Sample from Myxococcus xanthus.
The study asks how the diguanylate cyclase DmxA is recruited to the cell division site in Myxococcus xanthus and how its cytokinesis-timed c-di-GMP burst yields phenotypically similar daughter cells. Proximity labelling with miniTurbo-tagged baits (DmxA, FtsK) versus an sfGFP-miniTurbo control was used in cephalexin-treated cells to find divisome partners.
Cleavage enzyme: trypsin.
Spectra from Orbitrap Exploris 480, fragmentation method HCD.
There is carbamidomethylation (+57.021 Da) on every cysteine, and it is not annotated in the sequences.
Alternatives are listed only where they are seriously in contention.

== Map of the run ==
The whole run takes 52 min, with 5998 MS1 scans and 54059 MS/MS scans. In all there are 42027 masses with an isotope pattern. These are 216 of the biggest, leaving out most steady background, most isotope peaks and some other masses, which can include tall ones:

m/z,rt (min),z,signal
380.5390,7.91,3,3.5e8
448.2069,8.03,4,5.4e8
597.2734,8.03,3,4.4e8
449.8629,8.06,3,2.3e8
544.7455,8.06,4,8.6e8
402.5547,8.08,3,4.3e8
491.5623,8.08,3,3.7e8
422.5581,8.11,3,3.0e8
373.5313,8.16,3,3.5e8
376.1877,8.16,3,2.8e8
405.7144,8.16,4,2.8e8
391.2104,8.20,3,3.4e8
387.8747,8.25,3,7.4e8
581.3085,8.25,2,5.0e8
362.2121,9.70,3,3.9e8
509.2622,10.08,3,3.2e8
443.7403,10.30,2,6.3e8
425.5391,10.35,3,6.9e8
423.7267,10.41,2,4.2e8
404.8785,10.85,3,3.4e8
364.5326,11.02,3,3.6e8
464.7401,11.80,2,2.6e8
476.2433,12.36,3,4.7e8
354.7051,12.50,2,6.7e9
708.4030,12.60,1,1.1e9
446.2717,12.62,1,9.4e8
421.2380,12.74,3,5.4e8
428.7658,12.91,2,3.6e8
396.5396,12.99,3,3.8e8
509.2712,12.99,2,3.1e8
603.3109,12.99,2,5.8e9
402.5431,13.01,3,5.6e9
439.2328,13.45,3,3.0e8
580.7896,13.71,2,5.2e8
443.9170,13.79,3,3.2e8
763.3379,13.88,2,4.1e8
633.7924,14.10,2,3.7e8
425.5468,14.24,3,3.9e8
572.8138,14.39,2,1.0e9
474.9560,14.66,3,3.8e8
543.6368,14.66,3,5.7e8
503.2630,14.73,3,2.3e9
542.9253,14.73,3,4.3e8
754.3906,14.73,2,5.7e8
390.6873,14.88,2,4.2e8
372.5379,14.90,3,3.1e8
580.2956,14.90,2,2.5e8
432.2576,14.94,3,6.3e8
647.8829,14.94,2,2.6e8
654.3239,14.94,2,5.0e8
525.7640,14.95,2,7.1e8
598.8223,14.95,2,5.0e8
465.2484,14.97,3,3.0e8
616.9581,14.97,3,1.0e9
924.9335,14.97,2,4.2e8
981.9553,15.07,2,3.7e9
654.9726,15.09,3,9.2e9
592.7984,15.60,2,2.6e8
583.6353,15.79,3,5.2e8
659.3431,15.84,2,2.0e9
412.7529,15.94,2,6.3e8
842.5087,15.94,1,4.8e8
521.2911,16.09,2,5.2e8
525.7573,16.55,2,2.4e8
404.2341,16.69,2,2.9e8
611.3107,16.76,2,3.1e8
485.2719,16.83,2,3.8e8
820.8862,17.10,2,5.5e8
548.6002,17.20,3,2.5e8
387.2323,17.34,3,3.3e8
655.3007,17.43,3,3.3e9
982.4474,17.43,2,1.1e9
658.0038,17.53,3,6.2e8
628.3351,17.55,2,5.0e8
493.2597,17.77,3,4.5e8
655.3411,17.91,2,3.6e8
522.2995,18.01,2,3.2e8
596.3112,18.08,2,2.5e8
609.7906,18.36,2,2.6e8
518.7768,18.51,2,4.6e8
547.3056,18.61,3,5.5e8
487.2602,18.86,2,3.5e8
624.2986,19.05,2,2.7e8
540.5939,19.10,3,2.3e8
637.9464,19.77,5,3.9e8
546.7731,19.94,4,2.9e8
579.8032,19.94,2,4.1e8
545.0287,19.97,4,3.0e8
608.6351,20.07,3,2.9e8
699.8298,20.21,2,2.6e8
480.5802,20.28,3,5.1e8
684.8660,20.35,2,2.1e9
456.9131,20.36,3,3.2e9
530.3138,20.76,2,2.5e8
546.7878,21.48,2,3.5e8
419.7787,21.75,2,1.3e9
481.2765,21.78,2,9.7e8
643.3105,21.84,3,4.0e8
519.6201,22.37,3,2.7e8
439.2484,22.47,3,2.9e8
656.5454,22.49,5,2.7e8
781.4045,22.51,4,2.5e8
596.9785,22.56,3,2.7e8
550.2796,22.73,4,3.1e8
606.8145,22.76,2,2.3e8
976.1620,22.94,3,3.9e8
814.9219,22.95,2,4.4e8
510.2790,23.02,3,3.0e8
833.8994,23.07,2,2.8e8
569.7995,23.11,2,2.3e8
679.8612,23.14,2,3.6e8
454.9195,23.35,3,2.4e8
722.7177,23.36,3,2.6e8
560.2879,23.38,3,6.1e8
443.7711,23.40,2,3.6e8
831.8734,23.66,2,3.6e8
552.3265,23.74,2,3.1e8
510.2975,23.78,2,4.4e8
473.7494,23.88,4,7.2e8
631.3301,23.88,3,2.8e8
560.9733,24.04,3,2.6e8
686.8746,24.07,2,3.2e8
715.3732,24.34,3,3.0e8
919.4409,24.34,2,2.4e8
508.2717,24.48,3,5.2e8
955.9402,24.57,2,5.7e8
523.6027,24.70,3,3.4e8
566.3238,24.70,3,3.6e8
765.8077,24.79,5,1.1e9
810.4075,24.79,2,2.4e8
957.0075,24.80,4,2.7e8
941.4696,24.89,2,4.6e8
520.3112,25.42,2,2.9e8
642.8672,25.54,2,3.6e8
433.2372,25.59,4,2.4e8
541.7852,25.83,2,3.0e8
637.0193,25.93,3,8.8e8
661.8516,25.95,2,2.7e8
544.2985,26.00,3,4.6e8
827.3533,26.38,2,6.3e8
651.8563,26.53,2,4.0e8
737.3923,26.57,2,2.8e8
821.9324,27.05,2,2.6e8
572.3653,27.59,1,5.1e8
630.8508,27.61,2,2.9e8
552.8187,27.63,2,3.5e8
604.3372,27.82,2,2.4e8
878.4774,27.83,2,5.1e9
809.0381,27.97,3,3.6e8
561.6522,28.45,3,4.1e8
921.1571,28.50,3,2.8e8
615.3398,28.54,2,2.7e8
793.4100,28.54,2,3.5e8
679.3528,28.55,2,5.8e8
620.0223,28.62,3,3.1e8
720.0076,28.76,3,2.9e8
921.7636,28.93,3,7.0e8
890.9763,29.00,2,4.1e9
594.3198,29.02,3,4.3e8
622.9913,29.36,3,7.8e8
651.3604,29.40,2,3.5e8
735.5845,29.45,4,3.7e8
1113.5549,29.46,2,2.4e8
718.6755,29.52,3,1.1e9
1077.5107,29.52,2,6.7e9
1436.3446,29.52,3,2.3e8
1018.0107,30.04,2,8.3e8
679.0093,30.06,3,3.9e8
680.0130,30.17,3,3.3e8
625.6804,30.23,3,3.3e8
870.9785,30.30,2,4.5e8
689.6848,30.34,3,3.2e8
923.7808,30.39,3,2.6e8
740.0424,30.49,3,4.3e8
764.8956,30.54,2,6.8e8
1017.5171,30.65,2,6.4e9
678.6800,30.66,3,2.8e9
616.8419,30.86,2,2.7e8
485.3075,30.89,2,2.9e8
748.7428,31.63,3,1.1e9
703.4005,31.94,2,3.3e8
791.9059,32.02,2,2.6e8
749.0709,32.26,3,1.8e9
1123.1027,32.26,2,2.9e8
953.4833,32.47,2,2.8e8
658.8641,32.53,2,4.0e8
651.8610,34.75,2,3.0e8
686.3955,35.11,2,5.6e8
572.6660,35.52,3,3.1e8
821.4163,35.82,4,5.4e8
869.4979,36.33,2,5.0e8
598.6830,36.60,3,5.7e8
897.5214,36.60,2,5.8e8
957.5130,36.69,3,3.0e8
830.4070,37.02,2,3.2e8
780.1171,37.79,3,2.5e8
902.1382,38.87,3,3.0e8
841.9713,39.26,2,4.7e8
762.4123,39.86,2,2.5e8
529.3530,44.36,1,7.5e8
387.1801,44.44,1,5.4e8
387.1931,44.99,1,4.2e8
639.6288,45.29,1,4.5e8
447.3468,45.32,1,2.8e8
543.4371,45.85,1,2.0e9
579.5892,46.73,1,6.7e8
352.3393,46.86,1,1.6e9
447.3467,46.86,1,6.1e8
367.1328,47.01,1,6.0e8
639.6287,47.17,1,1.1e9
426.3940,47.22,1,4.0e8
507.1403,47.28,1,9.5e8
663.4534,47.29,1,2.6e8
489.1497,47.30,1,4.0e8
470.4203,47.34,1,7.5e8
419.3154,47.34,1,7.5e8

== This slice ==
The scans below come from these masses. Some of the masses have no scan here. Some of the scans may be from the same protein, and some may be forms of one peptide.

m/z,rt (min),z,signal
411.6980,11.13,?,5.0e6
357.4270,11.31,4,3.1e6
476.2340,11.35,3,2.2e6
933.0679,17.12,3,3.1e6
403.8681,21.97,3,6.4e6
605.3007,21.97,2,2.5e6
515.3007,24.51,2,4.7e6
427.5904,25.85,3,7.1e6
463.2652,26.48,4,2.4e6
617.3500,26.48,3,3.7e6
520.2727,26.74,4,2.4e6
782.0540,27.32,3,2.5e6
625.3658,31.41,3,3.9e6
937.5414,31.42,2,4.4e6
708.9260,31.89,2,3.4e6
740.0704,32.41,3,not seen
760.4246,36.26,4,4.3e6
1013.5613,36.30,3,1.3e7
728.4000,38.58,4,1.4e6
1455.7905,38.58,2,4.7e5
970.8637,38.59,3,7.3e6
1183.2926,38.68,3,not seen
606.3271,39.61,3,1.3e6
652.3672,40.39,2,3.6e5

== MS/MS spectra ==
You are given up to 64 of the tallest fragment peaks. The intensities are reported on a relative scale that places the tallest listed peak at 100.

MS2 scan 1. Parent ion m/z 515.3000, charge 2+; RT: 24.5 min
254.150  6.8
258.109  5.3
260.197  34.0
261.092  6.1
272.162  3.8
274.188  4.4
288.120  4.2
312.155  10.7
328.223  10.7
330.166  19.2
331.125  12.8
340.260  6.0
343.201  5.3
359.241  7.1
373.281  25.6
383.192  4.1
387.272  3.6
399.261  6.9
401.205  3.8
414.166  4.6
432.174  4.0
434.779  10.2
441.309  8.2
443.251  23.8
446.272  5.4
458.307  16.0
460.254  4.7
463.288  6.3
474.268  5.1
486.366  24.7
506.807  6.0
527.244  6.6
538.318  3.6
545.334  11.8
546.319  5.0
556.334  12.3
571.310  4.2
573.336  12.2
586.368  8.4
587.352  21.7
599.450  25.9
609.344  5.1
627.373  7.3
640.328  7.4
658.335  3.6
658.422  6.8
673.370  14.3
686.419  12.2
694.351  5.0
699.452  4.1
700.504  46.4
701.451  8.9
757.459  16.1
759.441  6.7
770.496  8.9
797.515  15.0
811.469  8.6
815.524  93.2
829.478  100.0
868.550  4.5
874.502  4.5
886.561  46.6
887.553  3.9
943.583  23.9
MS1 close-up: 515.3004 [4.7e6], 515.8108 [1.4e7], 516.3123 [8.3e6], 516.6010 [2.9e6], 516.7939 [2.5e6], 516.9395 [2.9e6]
Marked peaks: 829.478 (y7), 443.251 (b4), 587.352 (y5), 330.166 (b3), 458.307 (y4), 312.155 (b3-H2O), 811.469 (y7-H2O), 274.188 (y2), 387.272 (y3)
Likeliest peptide: TVELEALVR (confidence 95%)
Probably co-isolated: SGADTLLIIK, 2+, precursor 515.81. Ions: 260.197 (y2), 331.125 (b4), 373.281 (y3), 432.174 (b5), 486.366 (y4), 599.450 (y5), 815.524 (y7), 886.561 (y8), 943.583 (y9)

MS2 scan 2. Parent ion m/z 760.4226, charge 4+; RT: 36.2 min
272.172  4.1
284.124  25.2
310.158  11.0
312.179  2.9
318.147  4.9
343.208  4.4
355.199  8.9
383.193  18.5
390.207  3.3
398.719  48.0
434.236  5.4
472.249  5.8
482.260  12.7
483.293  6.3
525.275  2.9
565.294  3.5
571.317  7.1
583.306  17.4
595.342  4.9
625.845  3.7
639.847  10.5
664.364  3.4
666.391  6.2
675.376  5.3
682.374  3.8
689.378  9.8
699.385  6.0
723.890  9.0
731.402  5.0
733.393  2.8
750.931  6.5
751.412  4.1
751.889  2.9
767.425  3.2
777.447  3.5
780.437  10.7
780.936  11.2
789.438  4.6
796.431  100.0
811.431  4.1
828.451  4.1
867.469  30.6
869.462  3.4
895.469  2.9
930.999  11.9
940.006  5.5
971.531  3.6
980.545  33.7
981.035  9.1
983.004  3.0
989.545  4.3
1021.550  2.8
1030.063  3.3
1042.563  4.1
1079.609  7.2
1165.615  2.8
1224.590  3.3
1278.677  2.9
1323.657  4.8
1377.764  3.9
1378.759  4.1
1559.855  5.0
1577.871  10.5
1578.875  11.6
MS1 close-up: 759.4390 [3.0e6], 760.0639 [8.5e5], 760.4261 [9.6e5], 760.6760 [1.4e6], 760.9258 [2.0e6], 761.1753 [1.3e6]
Marked peaks: 796.431 (y7), 398.719 (y7²⁺), 980.545 (y9), 867.469 (y8), 284.124 (internal-PAD), 383.193 (internal-PADV), 583.306 (b9²⁺), 482.260 (y9-NH3²⁺), 930.999 (b16²⁺), 1578.875 (b13 M+1), 780.936 (b13-NH3²⁺), 780.437 (b13-H2O²⁺), 1577.871 (b13), 639.847 (b10²⁺), 689.378 (b11²⁺), 723.890 (b12-H2O²⁺), 355.199 (internal-SPAV), 1079.609 (y10), 571.317 (y5), 483.293 (b5), 699.385 (y6), 472.249 (y4), 434.236 (y8²⁺), 731.402 (y14²⁺), 1559.855 (b13-H2O), 595.342 (internal-PADVVL), 789.438 (b13²⁺), 343.208 (y3), 811.431 (b8), 1378.759 (b11 M+1), 272.172 (y2), 1377.764 (b11), 682.374 (y24⁴⁺), 971.531 (b17-H2O²⁺), 390.207 (y7-NH3²⁺), 1030.063 (b18²⁺), 1278.677 (b10), 1165.615 (b9), 1021.550 (b18-NH3²⁺)
Likeliest peptide: KSPAVQAEK[Biotin]LVSIPADVVLAPQVEAPR (confidence 90%)

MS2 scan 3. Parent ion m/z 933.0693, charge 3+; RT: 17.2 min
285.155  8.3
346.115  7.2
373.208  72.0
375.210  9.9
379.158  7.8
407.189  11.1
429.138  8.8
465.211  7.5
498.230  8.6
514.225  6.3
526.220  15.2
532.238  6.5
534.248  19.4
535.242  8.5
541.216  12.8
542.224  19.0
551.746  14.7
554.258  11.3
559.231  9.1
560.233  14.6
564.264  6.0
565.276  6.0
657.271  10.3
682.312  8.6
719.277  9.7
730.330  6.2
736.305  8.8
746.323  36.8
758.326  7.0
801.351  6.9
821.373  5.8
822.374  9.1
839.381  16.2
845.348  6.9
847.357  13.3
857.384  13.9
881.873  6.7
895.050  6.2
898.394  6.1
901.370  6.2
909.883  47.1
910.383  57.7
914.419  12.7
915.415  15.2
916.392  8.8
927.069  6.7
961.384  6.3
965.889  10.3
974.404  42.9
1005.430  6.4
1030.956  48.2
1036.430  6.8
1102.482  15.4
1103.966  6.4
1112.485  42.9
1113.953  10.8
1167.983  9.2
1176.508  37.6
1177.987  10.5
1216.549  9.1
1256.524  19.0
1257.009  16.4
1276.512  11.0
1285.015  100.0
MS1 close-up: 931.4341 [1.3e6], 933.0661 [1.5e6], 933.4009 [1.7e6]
Marked peaks: 1285.015 (y22²⁺), 910.383 (y16²⁺ M+1), 1030.956 (y18²⁺), 909.883 (y16²⁺), 974.404 (y17²⁺), 1112.485 (y19²⁺), 1176.508 (y20²⁺), 746.323 (y6), 534.248 (y4), 1256.524 (y21²⁺), 1102.482 (y10), 551.746 (y10²⁺), 847.357 (y7), 1276.512 (y22-NH3²⁺), 657.271 (y12-H2O²⁺), 965.889 (y17-NH3²⁺), 719.277 (b6-NH3), 1167.983 (y20-NH3²⁺), 1216.549 (y11), 736.305 (b6), 916.392 (y8-H2O), 285.155 (b3), 346.115 (internal-GCQ), 801.351 (y14²⁺), 927.069 (prec-NH3³⁺), 1005.430 (y9), 1103.966 (y19-NH3²⁺), 901.370 (y16-NH3²⁺)
Likeliest peptide: NIGCQYLEGCNRDNPASTPDQACR at M+1 (confidence 99%)

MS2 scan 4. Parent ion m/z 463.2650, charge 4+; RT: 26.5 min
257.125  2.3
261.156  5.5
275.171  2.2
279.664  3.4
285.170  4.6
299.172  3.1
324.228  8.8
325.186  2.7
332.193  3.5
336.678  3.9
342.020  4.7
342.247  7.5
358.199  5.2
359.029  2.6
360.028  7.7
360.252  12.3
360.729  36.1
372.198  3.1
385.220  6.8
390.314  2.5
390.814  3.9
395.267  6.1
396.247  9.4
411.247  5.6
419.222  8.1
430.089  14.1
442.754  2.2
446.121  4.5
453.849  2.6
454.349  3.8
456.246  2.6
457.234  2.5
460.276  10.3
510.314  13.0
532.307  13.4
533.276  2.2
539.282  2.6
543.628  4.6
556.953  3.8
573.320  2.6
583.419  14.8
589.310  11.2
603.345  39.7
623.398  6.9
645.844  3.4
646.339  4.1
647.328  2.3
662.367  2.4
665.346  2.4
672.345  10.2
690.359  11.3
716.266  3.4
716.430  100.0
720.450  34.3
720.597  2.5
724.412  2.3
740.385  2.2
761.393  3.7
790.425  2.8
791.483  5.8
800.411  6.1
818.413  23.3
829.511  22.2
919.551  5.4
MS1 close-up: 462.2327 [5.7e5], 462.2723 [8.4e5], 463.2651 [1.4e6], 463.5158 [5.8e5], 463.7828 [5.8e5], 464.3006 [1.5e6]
Marked peaks: 360.729 (y6²⁺), 720.450 (y6), 818.413 (b8), 510.314 (y4), 690.359 (b6), 589.310 (b5), 460.276 (y9²⁺), 672.345 (b6-H2O), 396.247 (y7²⁺), 623.398 (y5), 385.220 (b3), 800.411 (b8-H2O), 791.483 (y7), 411.247 (y3), 919.551 (y9), 336.678 (b6-H2O²⁺), 761.393 (b7), 299.172 (internal-AGIG), 372.198 (b7-H2O²⁺), 790.425 (a8), 724.412 (y15-H2O²⁺)
Likeliest peptide: RLDFGTAGIGAAPIVHVR (confidence 99%)

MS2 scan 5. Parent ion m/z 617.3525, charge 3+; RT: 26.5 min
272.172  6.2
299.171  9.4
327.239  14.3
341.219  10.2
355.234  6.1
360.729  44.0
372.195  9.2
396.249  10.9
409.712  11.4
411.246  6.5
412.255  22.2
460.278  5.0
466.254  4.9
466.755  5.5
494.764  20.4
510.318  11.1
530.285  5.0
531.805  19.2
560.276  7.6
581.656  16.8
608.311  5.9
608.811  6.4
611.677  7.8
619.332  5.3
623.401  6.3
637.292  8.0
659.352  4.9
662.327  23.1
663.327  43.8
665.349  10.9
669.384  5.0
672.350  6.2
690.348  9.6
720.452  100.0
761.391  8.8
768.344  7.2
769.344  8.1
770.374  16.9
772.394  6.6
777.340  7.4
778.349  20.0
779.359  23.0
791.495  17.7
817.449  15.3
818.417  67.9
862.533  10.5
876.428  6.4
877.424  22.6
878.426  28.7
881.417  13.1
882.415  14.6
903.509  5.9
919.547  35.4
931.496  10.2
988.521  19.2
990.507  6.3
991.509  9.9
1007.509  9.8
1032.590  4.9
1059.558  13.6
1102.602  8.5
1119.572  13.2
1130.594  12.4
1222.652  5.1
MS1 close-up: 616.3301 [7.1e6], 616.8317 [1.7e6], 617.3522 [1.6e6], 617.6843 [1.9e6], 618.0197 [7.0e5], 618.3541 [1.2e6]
Same neutral mass as scan 4, at another charge and at about the same time. Recurring here: scan 4's y4, y5, y6, y6²⁺, y7, y7²⁺, y9 and y9²⁺.
Marked peaks: 720.452 (y6), 818.417 (b8), 360.729 (y6²⁺), 919.547 (y9), 494.764 (b10²⁺), 988.521 (b10), 791.495 (y7), 1059.558 (b11), 1130.594 (b12), 409.712 (b8²⁺), 510.318 (y4), 396.249 (y7²⁺), 862.533 (y8), 931.496 (b9), 299.171 (internal-AGIG), 372.195 (b7-H2O²⁺), 761.391 (b7), 1102.602 (a12), 611.677 (prec-NH3³⁺), 411.246 (y3), 623.401 (y5), 672.350 (b6-H2O), 903.509 (a9), 466.755 (b9²⁺ M+1), 460.278 (y9²⁺), 530.285 (b11²⁺), 466.254 (b9²⁺)
Likeliest peptide: RLDFGTAGIGAAPIVHVR (confidence 99%)

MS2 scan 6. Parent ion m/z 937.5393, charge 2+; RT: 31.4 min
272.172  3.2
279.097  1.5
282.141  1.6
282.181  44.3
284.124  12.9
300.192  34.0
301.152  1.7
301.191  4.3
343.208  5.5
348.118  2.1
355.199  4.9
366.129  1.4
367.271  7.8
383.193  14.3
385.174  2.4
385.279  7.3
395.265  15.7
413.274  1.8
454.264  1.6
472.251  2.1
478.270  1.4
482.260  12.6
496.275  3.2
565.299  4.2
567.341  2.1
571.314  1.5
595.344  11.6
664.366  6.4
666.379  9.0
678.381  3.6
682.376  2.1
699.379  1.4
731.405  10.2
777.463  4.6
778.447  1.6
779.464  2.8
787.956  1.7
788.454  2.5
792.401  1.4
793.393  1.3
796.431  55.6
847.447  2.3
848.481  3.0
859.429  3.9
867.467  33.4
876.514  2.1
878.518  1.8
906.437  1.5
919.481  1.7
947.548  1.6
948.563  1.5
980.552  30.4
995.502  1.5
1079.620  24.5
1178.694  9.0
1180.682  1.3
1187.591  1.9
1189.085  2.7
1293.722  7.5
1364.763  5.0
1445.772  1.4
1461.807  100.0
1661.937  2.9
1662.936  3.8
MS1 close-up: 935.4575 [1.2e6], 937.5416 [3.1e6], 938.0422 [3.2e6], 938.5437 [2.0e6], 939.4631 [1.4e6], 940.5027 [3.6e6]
Relative to scan 2, this peptide measures about 1164.60 Da lighter. The peaks in common include scan 2's y4, y5, y6, y7, y8, y9, y10 and y14²⁺. Shifted by that mass: that scan's b13 to 413.274 (b4 here).
Marked peaks: 1461.807 (y14), 796.431 (y7), 282.181 (b3-H2O), 300.192 (b3), 867.467 (y8), 980.552 (y9), 1079.620 (y10), 395.265 (b4-H2O), 383.193 (internal-PADV), 284.124 (internal-PAD), 482.260 (internal-PADVV), 595.344 (internal-PADVVL), 731.405 (y14²⁺), 1178.694 (y11), 1293.722 (y12), 385.279 (a4), 343.208 (y3), 1364.763 (y13), 678.381 (b7-H2O), 272.172 (y2), 788.454 (y15²⁺ M+1), 472.251 (y4), 876.514 (b9-H2O), 413.274 (b4), 787.956 (y15²⁺), 571.314 (y5), 699.379 (y6)
Likeliest peptide: LVSIPADVVLAPQVEAPR (confidence 99%)

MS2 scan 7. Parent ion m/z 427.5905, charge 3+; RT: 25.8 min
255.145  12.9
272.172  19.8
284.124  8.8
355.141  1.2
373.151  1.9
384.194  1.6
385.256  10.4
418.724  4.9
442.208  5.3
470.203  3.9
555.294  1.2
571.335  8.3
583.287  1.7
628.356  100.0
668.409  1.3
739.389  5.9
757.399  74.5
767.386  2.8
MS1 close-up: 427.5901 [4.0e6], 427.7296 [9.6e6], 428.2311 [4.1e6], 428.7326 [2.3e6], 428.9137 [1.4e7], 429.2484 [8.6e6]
Marked peaks: 668.409 (y6)
Likeliest peptide: LADTIVAHLSLK (confidence 60%)

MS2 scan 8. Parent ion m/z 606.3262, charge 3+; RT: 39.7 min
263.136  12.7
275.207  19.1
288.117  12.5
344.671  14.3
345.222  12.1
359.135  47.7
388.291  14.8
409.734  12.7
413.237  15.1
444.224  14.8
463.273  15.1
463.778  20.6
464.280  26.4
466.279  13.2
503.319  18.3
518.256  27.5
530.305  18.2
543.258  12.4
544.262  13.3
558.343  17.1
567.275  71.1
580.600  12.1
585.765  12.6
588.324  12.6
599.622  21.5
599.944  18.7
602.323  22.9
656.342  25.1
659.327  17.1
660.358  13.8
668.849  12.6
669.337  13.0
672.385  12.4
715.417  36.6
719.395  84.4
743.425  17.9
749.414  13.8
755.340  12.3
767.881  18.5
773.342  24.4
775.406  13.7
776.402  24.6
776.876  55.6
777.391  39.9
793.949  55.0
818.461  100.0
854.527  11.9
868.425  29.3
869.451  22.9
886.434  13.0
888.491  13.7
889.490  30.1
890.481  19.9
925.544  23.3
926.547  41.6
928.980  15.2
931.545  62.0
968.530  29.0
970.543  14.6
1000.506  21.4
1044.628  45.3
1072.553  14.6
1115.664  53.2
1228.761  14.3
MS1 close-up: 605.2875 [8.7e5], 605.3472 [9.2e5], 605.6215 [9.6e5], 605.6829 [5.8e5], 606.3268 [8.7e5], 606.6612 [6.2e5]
Marked peaks: 818.461 (y7), 719.395 (y6), 931.545 (y8), 793.949 (y14²⁺), 1115.664 (y10), 359.135 (internal-GWD), 1044.628 (y9), 868.425 (b8-H2O), 773.342 (b7), 275.207 (y2), 503.319 (y4), 558.343 (y10²⁺), 413.237 (internal-DIAL), 388.291 (y3), 1228.761 (y11), 466.279 (y8²⁺), 886.434 (b8), 409.734 (y7²⁺), 288.117 (b3), 672.385 (y12²⁺), 755.340 (b7-H2O)
Likeliest peptide: TEGWDIALIVSEDIKK (confidence 99%)
Probably co-isolated: ISSMKDLLPILEQVAR, 3+, precursor 605.01. Ions: 345.222 (y3), 602.323 (y5), 775.406 (b7), 888.491 (b8), 925.544 (y8)

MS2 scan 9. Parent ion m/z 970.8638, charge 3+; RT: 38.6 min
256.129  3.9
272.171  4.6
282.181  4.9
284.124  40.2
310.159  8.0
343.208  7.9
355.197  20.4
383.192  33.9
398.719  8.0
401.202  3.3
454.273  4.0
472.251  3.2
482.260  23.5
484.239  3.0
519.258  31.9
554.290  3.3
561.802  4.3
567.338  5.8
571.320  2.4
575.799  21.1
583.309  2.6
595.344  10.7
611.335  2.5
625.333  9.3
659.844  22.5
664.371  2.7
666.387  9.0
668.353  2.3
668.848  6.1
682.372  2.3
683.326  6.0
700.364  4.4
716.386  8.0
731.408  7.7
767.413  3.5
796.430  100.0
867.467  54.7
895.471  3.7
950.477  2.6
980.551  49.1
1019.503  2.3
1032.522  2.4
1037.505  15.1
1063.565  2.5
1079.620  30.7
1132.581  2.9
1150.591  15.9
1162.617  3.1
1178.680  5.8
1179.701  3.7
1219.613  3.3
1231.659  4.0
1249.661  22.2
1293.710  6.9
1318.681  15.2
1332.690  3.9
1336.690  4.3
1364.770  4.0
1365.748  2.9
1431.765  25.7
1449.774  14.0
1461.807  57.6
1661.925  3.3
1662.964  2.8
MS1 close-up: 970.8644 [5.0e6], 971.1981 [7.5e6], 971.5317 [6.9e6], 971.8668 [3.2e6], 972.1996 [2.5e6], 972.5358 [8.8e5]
Relative to scan 2, the neutral mass is about 128.09 Da lighter. Recurring here: that scan's y4, y5, y7, y7²⁺, y8, y9, y10 and y14²⁺. Moved by the same mass, divided by the ion's charge: scan 2's b5 to 355.197 (b4 here), b9 to 1037.505 (b8 here), b9²⁺ to 519.258 (b8²⁺ here), b10 to 1150.591 (b9 here), b10²⁺ to 575.799 (b9²⁺ here).
Marked peaks: 796.430 (y7), 1461.807 (y14), 867.467 (y8), 980.551 (y9), 284.124 (internal-PAD), 383.192 (internal-PADV), 519.258 (b8²⁺), 1079.620 (y10), 1431.765 (b12-H2O), 482.260 (internal-PADVV), 659.844 (b11-H2O²⁺), 1249.661 (b10), 575.799 (b9²⁺), 355.197 (b4), 1150.591 (b9), 1318.681 (b11-H2O), 1037.505 (b8), 1449.774 (b12), 595.344 (internal-PADVVL), 625.333 (b10²⁺), 398.719 (y7²⁺), 716.386 (b12-H2O²⁺), 343.208 (y3), 731.408 (y14²⁺), 1293.710 (y12), 668.848 (b11²⁺), 1178.680 (y11), 282.181 (internal-IPA), 272.171 (y2), 1336.690 (b11), 1231.659 (b10-H2O), 256.129 (b3), 554.290 (b6), 1661.925 (y16), 472.251 (y4), 1132.581 (b9-H2O), 571.320 (y5), 1019.503 (b8-H2O)
Likeliest peptide: SPAVQAEK[Biotin]LVSIPADVVLAPQVEAPR (confidence 85%)

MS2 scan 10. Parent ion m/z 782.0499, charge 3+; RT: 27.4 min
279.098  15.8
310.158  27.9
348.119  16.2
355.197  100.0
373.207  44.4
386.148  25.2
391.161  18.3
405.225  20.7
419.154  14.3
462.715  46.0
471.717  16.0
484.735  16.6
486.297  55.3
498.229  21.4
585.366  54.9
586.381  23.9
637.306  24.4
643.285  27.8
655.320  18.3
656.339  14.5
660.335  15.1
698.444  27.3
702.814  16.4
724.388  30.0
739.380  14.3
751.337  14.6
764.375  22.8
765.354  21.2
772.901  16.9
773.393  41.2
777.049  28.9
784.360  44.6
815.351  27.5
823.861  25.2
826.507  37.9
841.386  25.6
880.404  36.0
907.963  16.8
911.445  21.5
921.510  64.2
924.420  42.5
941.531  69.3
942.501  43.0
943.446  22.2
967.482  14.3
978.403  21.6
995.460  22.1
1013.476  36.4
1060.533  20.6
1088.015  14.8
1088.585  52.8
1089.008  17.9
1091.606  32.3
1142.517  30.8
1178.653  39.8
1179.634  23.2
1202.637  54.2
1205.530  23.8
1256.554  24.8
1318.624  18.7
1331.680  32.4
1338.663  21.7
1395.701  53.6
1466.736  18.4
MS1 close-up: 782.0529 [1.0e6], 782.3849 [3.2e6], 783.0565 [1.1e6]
Marked peaks: 355.197 (y3-H2O), 941.531 (y8), 486.297 (y4), 585.366 (y5), 1202.637 (y10), 1088.585 (y9), 462.715 (b9-H2O²⁺), 784.360 (b7), 373.207 (y3), 924.420 (b9-H2O), 826.507 (y7), 1013.476 (b10), 880.404 (b16²⁺), 1331.680 (y11), 1142.517 (b11), 815.351 (b15-NH3²⁺), 698.444 (y6), 841.386 (b8), 823.861 (b15²⁺), 1256.554 (b12), 637.306 (b6-H2O), 995.460 (b10-H2O), 498.229 (b10-H2O²⁺), 405.225 (b4), 655.320 (b6), 391.161 (internal-ENF), 471.717 (b9²⁺)
Likeliest peptide: AHPVSYEGTAENFDQLVLEPK (confidence 99%)

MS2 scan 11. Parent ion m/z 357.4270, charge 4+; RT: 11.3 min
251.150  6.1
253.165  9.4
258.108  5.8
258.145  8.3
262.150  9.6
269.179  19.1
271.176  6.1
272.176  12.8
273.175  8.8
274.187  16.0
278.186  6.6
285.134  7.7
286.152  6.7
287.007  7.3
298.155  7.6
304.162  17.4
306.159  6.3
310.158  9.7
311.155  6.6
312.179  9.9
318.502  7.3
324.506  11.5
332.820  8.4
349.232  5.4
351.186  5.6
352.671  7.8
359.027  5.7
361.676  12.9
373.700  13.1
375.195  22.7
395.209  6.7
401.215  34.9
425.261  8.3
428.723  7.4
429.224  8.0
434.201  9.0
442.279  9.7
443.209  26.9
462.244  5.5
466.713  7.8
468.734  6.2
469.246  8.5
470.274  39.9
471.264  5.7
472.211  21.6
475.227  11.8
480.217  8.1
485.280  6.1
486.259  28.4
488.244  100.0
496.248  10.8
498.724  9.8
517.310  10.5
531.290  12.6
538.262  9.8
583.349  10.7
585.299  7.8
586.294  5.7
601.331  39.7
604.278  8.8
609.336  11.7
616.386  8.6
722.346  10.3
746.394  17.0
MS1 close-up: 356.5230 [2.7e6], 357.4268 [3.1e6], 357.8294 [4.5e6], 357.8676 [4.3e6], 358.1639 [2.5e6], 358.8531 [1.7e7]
Marked peaks: 401.215 (y3), 304.162 (y2), 475.227 (y8²⁺), 466.713 (y8-NH3²⁺), 352.671 (b5²⁺), 285.134 (y5-NH3²⁺), 286.152 (y2-H2O), 586.294 (y5)
Likeliest peptide: YWKPEHGQPER (confidence 90%)
Probably co-isolated: VPQHLTYGR, 3+, precursor 357.53. Ions: 462.244 (b4), 496.248 (y4), 609.336 (y5), 746.394 (y6)

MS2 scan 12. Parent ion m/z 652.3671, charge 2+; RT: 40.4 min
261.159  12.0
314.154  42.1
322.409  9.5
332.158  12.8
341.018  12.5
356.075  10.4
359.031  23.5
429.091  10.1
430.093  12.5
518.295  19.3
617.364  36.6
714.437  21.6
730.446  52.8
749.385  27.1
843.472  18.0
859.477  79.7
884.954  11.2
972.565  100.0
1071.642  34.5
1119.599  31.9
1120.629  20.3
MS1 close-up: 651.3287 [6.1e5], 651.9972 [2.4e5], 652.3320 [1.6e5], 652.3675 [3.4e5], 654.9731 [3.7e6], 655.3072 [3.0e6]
Marked peaks: 972.565 (y8), 859.477 (y7), 730.446 (y6), 314.154 (b3-H2O), 617.364 (y5), 1071.642 (y9), 518.295 (y4), 332.158 (b3)
Likeliest peptide: MTVLELVTELR (confidence 99%)

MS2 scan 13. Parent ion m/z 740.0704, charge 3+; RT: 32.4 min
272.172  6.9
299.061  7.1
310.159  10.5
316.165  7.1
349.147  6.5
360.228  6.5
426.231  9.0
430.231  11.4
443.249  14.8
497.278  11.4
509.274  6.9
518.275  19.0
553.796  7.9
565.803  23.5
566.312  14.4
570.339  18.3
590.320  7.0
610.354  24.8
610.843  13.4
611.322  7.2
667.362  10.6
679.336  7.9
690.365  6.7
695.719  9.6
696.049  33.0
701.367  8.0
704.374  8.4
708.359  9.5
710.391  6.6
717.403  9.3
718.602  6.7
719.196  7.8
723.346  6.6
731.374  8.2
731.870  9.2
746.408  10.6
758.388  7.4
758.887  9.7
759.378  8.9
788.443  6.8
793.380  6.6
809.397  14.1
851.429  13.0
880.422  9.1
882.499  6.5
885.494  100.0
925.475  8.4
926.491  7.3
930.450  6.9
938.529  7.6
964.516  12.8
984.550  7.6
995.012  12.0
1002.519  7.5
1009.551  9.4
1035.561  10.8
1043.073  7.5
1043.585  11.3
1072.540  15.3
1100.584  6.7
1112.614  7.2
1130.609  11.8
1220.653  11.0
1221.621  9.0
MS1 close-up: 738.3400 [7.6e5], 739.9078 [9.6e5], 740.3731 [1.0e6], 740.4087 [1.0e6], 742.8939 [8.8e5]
Marked peaks: 885.494 (y8), 570.339 (y5), 443.249 (y8²⁺), 851.429 (b10), 964.516 (b11), 1035.561 (b12), 717.403 (y6), 426.231 (b5), 679.336 (b8-H2O), 1112.614 (y10), 316.165 (internal-PAF), 788.443 (y7)
Likeliest peptide: IPGGTPSSPGLAANLPAFPANLR (confidence 90%)

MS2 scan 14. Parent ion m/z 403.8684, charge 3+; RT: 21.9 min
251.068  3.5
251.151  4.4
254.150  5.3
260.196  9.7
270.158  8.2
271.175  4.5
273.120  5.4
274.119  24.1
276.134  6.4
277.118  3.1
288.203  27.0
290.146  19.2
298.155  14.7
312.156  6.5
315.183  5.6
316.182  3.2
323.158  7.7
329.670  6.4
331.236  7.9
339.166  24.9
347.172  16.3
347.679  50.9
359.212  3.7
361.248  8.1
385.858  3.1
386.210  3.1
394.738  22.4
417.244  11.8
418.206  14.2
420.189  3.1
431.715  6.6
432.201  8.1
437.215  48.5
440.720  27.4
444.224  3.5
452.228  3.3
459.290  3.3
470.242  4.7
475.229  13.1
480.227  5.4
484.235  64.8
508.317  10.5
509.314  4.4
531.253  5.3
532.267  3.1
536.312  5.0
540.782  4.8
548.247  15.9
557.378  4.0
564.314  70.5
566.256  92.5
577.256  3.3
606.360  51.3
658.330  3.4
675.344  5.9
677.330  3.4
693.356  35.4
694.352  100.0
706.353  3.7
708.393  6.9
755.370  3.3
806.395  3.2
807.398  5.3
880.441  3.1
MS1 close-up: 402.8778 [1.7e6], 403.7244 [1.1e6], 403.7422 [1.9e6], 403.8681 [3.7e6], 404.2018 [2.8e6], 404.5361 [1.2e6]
Marked peaks: 694.352 (y5), 566.256 (y4), 484.235 (y7²⁺), 347.679 (y5²⁺), 437.215 (y3), 440.720 (y6²⁺), 339.166 (y5-NH3²⁺), 274.119 (internal-SW), 290.146 (y2), 548.247 (y4-H2O), 475.229 (y7-H2O²⁺), 432.201 (y6-NH3²⁺), 323.158 (y7³⁺), 431.715 (y6-H2O²⁺), 312.156 (b3-H2O), 315.183 (internal-WK), 273.120 (y2-NH3), 531.253 (internal-SWKE), 540.782 (y8²⁺), 444.224 (internal-WKE), 677.330 (y5-NH3), 755.370 (b6-H2O), 420.189 (y3-NH3), 532.267 (y8-NH3²⁺), 277.118 (internal-EF)
Likeliest peptide: ELSWKEFDR (confidence 99%)

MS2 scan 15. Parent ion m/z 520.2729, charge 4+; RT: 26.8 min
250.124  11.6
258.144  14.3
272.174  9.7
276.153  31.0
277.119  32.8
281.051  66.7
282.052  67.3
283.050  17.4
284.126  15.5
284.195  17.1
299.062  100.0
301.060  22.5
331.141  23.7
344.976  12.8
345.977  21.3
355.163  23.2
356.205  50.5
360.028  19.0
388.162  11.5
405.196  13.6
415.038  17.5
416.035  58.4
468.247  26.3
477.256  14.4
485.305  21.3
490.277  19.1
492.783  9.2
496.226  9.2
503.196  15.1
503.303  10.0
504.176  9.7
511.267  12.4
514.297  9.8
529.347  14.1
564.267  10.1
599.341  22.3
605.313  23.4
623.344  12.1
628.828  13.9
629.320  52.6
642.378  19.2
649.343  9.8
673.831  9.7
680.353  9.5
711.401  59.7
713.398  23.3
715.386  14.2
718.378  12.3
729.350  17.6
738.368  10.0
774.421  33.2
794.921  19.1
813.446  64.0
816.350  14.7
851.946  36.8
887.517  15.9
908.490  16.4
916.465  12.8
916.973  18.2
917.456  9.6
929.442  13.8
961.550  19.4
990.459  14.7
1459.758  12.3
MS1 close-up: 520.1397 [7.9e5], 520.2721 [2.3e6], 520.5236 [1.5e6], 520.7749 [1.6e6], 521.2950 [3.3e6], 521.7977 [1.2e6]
Marked peaks: 711.401 (y7), 356.205 (y7²⁺), 851.946 (y15²⁺), 713.398 (y13²⁺), 599.341 (y11²⁺), 485.305 (y5), 961.550 (y9), 794.921 (y14²⁺), 916.973 (y16²⁺ M+1), 916.465 (y16²⁺)
Likeliest peptide: VFENYDIHVHLPEGAIPK (confidence 90%)

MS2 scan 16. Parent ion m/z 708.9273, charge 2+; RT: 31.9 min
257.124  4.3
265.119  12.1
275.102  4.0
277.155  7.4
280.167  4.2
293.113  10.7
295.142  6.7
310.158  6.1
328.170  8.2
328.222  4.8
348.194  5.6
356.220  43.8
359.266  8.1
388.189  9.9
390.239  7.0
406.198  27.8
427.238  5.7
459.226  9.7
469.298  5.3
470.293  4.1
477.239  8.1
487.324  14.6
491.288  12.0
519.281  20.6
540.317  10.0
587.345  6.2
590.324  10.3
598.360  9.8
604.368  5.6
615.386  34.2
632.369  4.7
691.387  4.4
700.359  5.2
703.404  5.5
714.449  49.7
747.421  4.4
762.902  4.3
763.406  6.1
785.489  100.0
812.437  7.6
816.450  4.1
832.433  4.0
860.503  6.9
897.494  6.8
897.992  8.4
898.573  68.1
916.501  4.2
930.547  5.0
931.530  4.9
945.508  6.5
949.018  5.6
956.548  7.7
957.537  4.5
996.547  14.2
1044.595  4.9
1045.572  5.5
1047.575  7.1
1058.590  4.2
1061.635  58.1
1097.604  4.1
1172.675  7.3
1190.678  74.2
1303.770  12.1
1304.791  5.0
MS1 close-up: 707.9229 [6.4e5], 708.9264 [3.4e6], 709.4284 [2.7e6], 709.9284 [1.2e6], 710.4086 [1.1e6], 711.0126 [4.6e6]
Marked peaks: 785.489 (y7), 1190.678 (y10), 898.573 (y8), 1061.635 (y9), 714.449 (y6), 356.220 (b3), 615.386 (y5), 406.198 (internal-LEY), 519.281 (b4), 487.324 (y4), 1303.770 (y11), 265.119 (internal-EY-CO), 491.288 (a4), 293.113 (internal-EY), 388.189 (internal-LEY-H2O), 598.360 (y5-NH3), 359.266 (y3), 277.155 (internal-YL), 1172.675 (y10-H2O), 348.194 (internal-YLA), 604.368 (a5), 703.404 (b6), 328.222 (a3), 632.369 (b5), 257.124 (internal-QQ), 1058.590 (b9), 470.293 (y4-NH3), 275.102 (internal-EY-H2O)
Likeliest peptide: ILEYLAVQQLVK (confidence 99%)

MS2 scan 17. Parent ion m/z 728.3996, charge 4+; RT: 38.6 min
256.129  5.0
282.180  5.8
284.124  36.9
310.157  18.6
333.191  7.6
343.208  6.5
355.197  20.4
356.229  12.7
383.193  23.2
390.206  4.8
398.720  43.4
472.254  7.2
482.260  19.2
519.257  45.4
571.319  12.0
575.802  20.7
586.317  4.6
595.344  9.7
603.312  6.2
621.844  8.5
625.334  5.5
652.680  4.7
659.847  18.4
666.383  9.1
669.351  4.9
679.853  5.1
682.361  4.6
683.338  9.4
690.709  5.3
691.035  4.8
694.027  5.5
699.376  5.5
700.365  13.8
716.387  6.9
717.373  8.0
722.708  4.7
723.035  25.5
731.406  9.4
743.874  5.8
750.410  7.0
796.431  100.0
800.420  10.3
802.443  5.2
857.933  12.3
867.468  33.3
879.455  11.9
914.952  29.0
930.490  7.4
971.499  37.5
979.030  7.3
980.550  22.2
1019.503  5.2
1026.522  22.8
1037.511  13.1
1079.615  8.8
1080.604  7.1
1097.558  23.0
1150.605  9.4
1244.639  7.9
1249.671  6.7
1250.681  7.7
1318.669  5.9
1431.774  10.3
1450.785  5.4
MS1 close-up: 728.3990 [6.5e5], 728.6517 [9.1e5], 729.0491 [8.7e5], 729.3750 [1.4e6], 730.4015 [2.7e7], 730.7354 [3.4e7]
The same neutral mass as scan 9, at another charge and at about the same time. The peaks in common include scan 9's y4, y5, y7, y7²⁺, y8, y9, y10 and y14²⁺.
Marked peaks: 796.431 (y7), 519.257 (b8²⁺), 398.720 (y7²⁺), 284.124 (internal-PAD), 867.468 (y8), 383.193 (internal-PADV), 980.550 (y9), 575.802 (b9²⁺), 355.197 (b4), 482.260 (y9-NH3²⁺), 659.847 (b11-H2O²⁺), 1037.511 (b8), 571.319 (y5), 1431.774 (b12-H2O), 595.344 (internal-PADVVL), 731.406 (y14²⁺), 683.338 (b7), 1150.605 (b9), 1079.615 (y10), 1250.681 (b10 M+1), 472.254 (y4), 716.387 (b12-H2O²⁺), 1249.671 (b10), 343.208 (y3), 1318.669 (b11-H2O), 282.180 (internal-IPA), 625.334 (b10²⁺), 699.376 (y6), 1019.503 (b8-H2O), 256.129 (b3), 390.206 (y7-NH3²⁺)
Likeliest peptide: SPAVQAEK[Biotin]LVSIPADVVLAPQVEAPR (confidence 90%)

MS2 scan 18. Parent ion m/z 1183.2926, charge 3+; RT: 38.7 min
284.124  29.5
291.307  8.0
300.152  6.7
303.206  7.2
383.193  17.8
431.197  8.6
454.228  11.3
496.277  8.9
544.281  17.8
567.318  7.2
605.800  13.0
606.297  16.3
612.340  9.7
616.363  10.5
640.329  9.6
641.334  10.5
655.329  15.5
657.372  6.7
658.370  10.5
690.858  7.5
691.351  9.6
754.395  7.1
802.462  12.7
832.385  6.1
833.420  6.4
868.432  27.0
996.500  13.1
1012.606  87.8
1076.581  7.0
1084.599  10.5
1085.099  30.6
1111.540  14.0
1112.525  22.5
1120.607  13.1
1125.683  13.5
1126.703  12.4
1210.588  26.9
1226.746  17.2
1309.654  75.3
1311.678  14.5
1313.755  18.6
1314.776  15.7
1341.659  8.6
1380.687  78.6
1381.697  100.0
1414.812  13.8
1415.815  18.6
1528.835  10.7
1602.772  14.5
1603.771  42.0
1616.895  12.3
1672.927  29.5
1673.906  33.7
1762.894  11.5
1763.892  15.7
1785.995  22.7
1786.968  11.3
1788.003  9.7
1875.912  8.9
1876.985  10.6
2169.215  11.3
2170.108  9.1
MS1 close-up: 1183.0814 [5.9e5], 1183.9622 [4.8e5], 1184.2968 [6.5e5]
Marked peaks: 1381.697 (b12 M+1), 1012.606 (y10), 1380.687 (b12), 1309.654 (b11), 284.124 (internal-APD), 1672.927 (y17), 868.432 (b7), 1210.588 (b10), 1785.995 (y18), 1313.755 (y13), 1415.815 (y14 M+1), 383.193 (internal-VAPD), 1226.746 (y12), 606.297 (b10²⁺ M+1), 1763.892 (b16 M+1), 655.329 (b11²⁺), 1414.812 (y14), 1125.683 (y11), 996.500 (b8), 605.800 (b10²⁺), 802.462 (y8), 1762.894 (b16), 1528.835 (y15), 616.363 (y6), 1084.599 (y22²⁺), 640.329 (b5), 496.277 (internal-PDAVL), 690.858 (b12²⁺), 303.206 (y3)
Likeliest peptide: HQVFQEVQDVVAPDAVLGSNTSTLPISVLAEGVK (confidence 99%)

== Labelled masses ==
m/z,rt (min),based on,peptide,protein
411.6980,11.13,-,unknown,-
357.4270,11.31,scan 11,YWKPEHGQPER,Immunity MXAN-0049 protein domain-containing protein (Q1DF19)
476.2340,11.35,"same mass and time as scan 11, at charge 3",YWKPEHGQPER,Immunity MXAN-0049 protein domain-containing protein (Q1DF19)
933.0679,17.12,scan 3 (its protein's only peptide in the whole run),NIGCQYLEGCNRDNPASTPDQACR at M+1,Pilus biogenesis operon protein (Q1DFD7) (rests on one peptide)
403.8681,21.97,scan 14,ELSWKEFDR,Phosphoribosyl transferase (A0A7Y4IP55)
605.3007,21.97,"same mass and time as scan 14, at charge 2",ELSWKEFDR,Phosphoribosyl transferase (A0A7Y4IP55)
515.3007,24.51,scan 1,TVELEALVR,lon1
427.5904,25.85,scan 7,LADTIVAHLSLK (uncertain),"lon1, if the peptide is right"
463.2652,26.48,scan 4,RLDFGTAGIGAAPIVHVR,Immunity MXAN-0049 protein domain-containing protein (Q1DF19)
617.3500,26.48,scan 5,RLDFGTAGIGAAPIVHVR,Immunity MXAN-0049 protein domain-containing protein (Q1DF19)
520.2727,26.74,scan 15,VFENYDIHVHLPEGAIPK,lon1
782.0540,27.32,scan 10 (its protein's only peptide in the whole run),AHPVSYEGTAENFDQLVLEPK,Thiol reductase thioredoxin (A0AAE6G687) (rests on one peptide)
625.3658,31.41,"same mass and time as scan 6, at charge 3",LVSIPADVVLAPQVEAPR,Phosphoribosyl transferase (A0A7Y4IP55)
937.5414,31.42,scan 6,LVSIPADVVLAPQVEAPR,Phosphoribosyl transferase (A0A7Y4IP55)
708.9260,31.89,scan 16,ILEYLAVQQLVK,lon1
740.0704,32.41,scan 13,IPGGTPSSPGLAANLPAFPANLR,3-hydroxyacyl-CoA dehydrogenase (A0AAE6G705)
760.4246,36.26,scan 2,KSPAVQAEK[Biotin]LVSIPADVVLAPQVEAPR,Phosphoribosyl transferase (A0A7Y4IP55)
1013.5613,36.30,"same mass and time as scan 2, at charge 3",KSPAVQAEK[Biotin]LVSIPADVVLAPQVEAPR,Phosphoribosyl transferase (A0A7Y4IP55)
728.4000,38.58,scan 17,SPAVQAEK[Biotin]LVSIPADVVLAPQVEAPR,Phosphoribosyl transferase (A0A7Y4IP55)
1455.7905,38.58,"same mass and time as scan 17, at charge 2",SPAVQAEK[Biotin]LVSIPADVVLAPQVEAPR,Phosphoribosyl transferase (A0A7Y4IP55)
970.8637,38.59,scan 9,SPAVQAEK[Biotin]LVSIPADVVLAPQVEAPR,Phosphoribosyl transferase (A0A7Y4IP55)
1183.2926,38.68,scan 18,HQVFQEVQDVVAPDAVLGSNTSTLPISVLAEGVK,3-hydroxyacyl-CoA dehydrogenase (A0AAE6G705)
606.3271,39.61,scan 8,TEGWDIALIVSEDIKK,Immunity MXAN-0049 protein domain-containing protein (Q1DF19)
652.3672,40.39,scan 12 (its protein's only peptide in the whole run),MTVLELVTELR,Non-ribosomal peptide synthase (Q1D3K9) (rests on one peptide)

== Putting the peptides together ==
- Scans 1, 15 and 16: 3 peptides of Lon protease 1 (lon1, P36773). These scans cover residues 136-144, 346-357 and 670-687 of its 817 residues. Scan 7 may belong here too.
- Scans 2, 6, 9, 14 and 17: 4 peptides of Phosphoribosyl transferase (HNV28_31810, A0A7Y4IP55). These scans cover residues 39-65 and 84-92 of its 247 residues.
- Scans 4, 5, 8 and 11: 3 peptides of Immunity MXAN-0049 protein domain-containing protein (MXAN_0484, Q1DF19). These scans cover residues 58-75, 124-134 and 159-174 of its 189 residues.
- Scans 13 and 18: 2 peptides of 3-hydroxyacyl-CoA dehydrogenase (BHS09_35075, A0AAE6G705). These scans cover residues 223-245 and 415-448 of its 725 residues.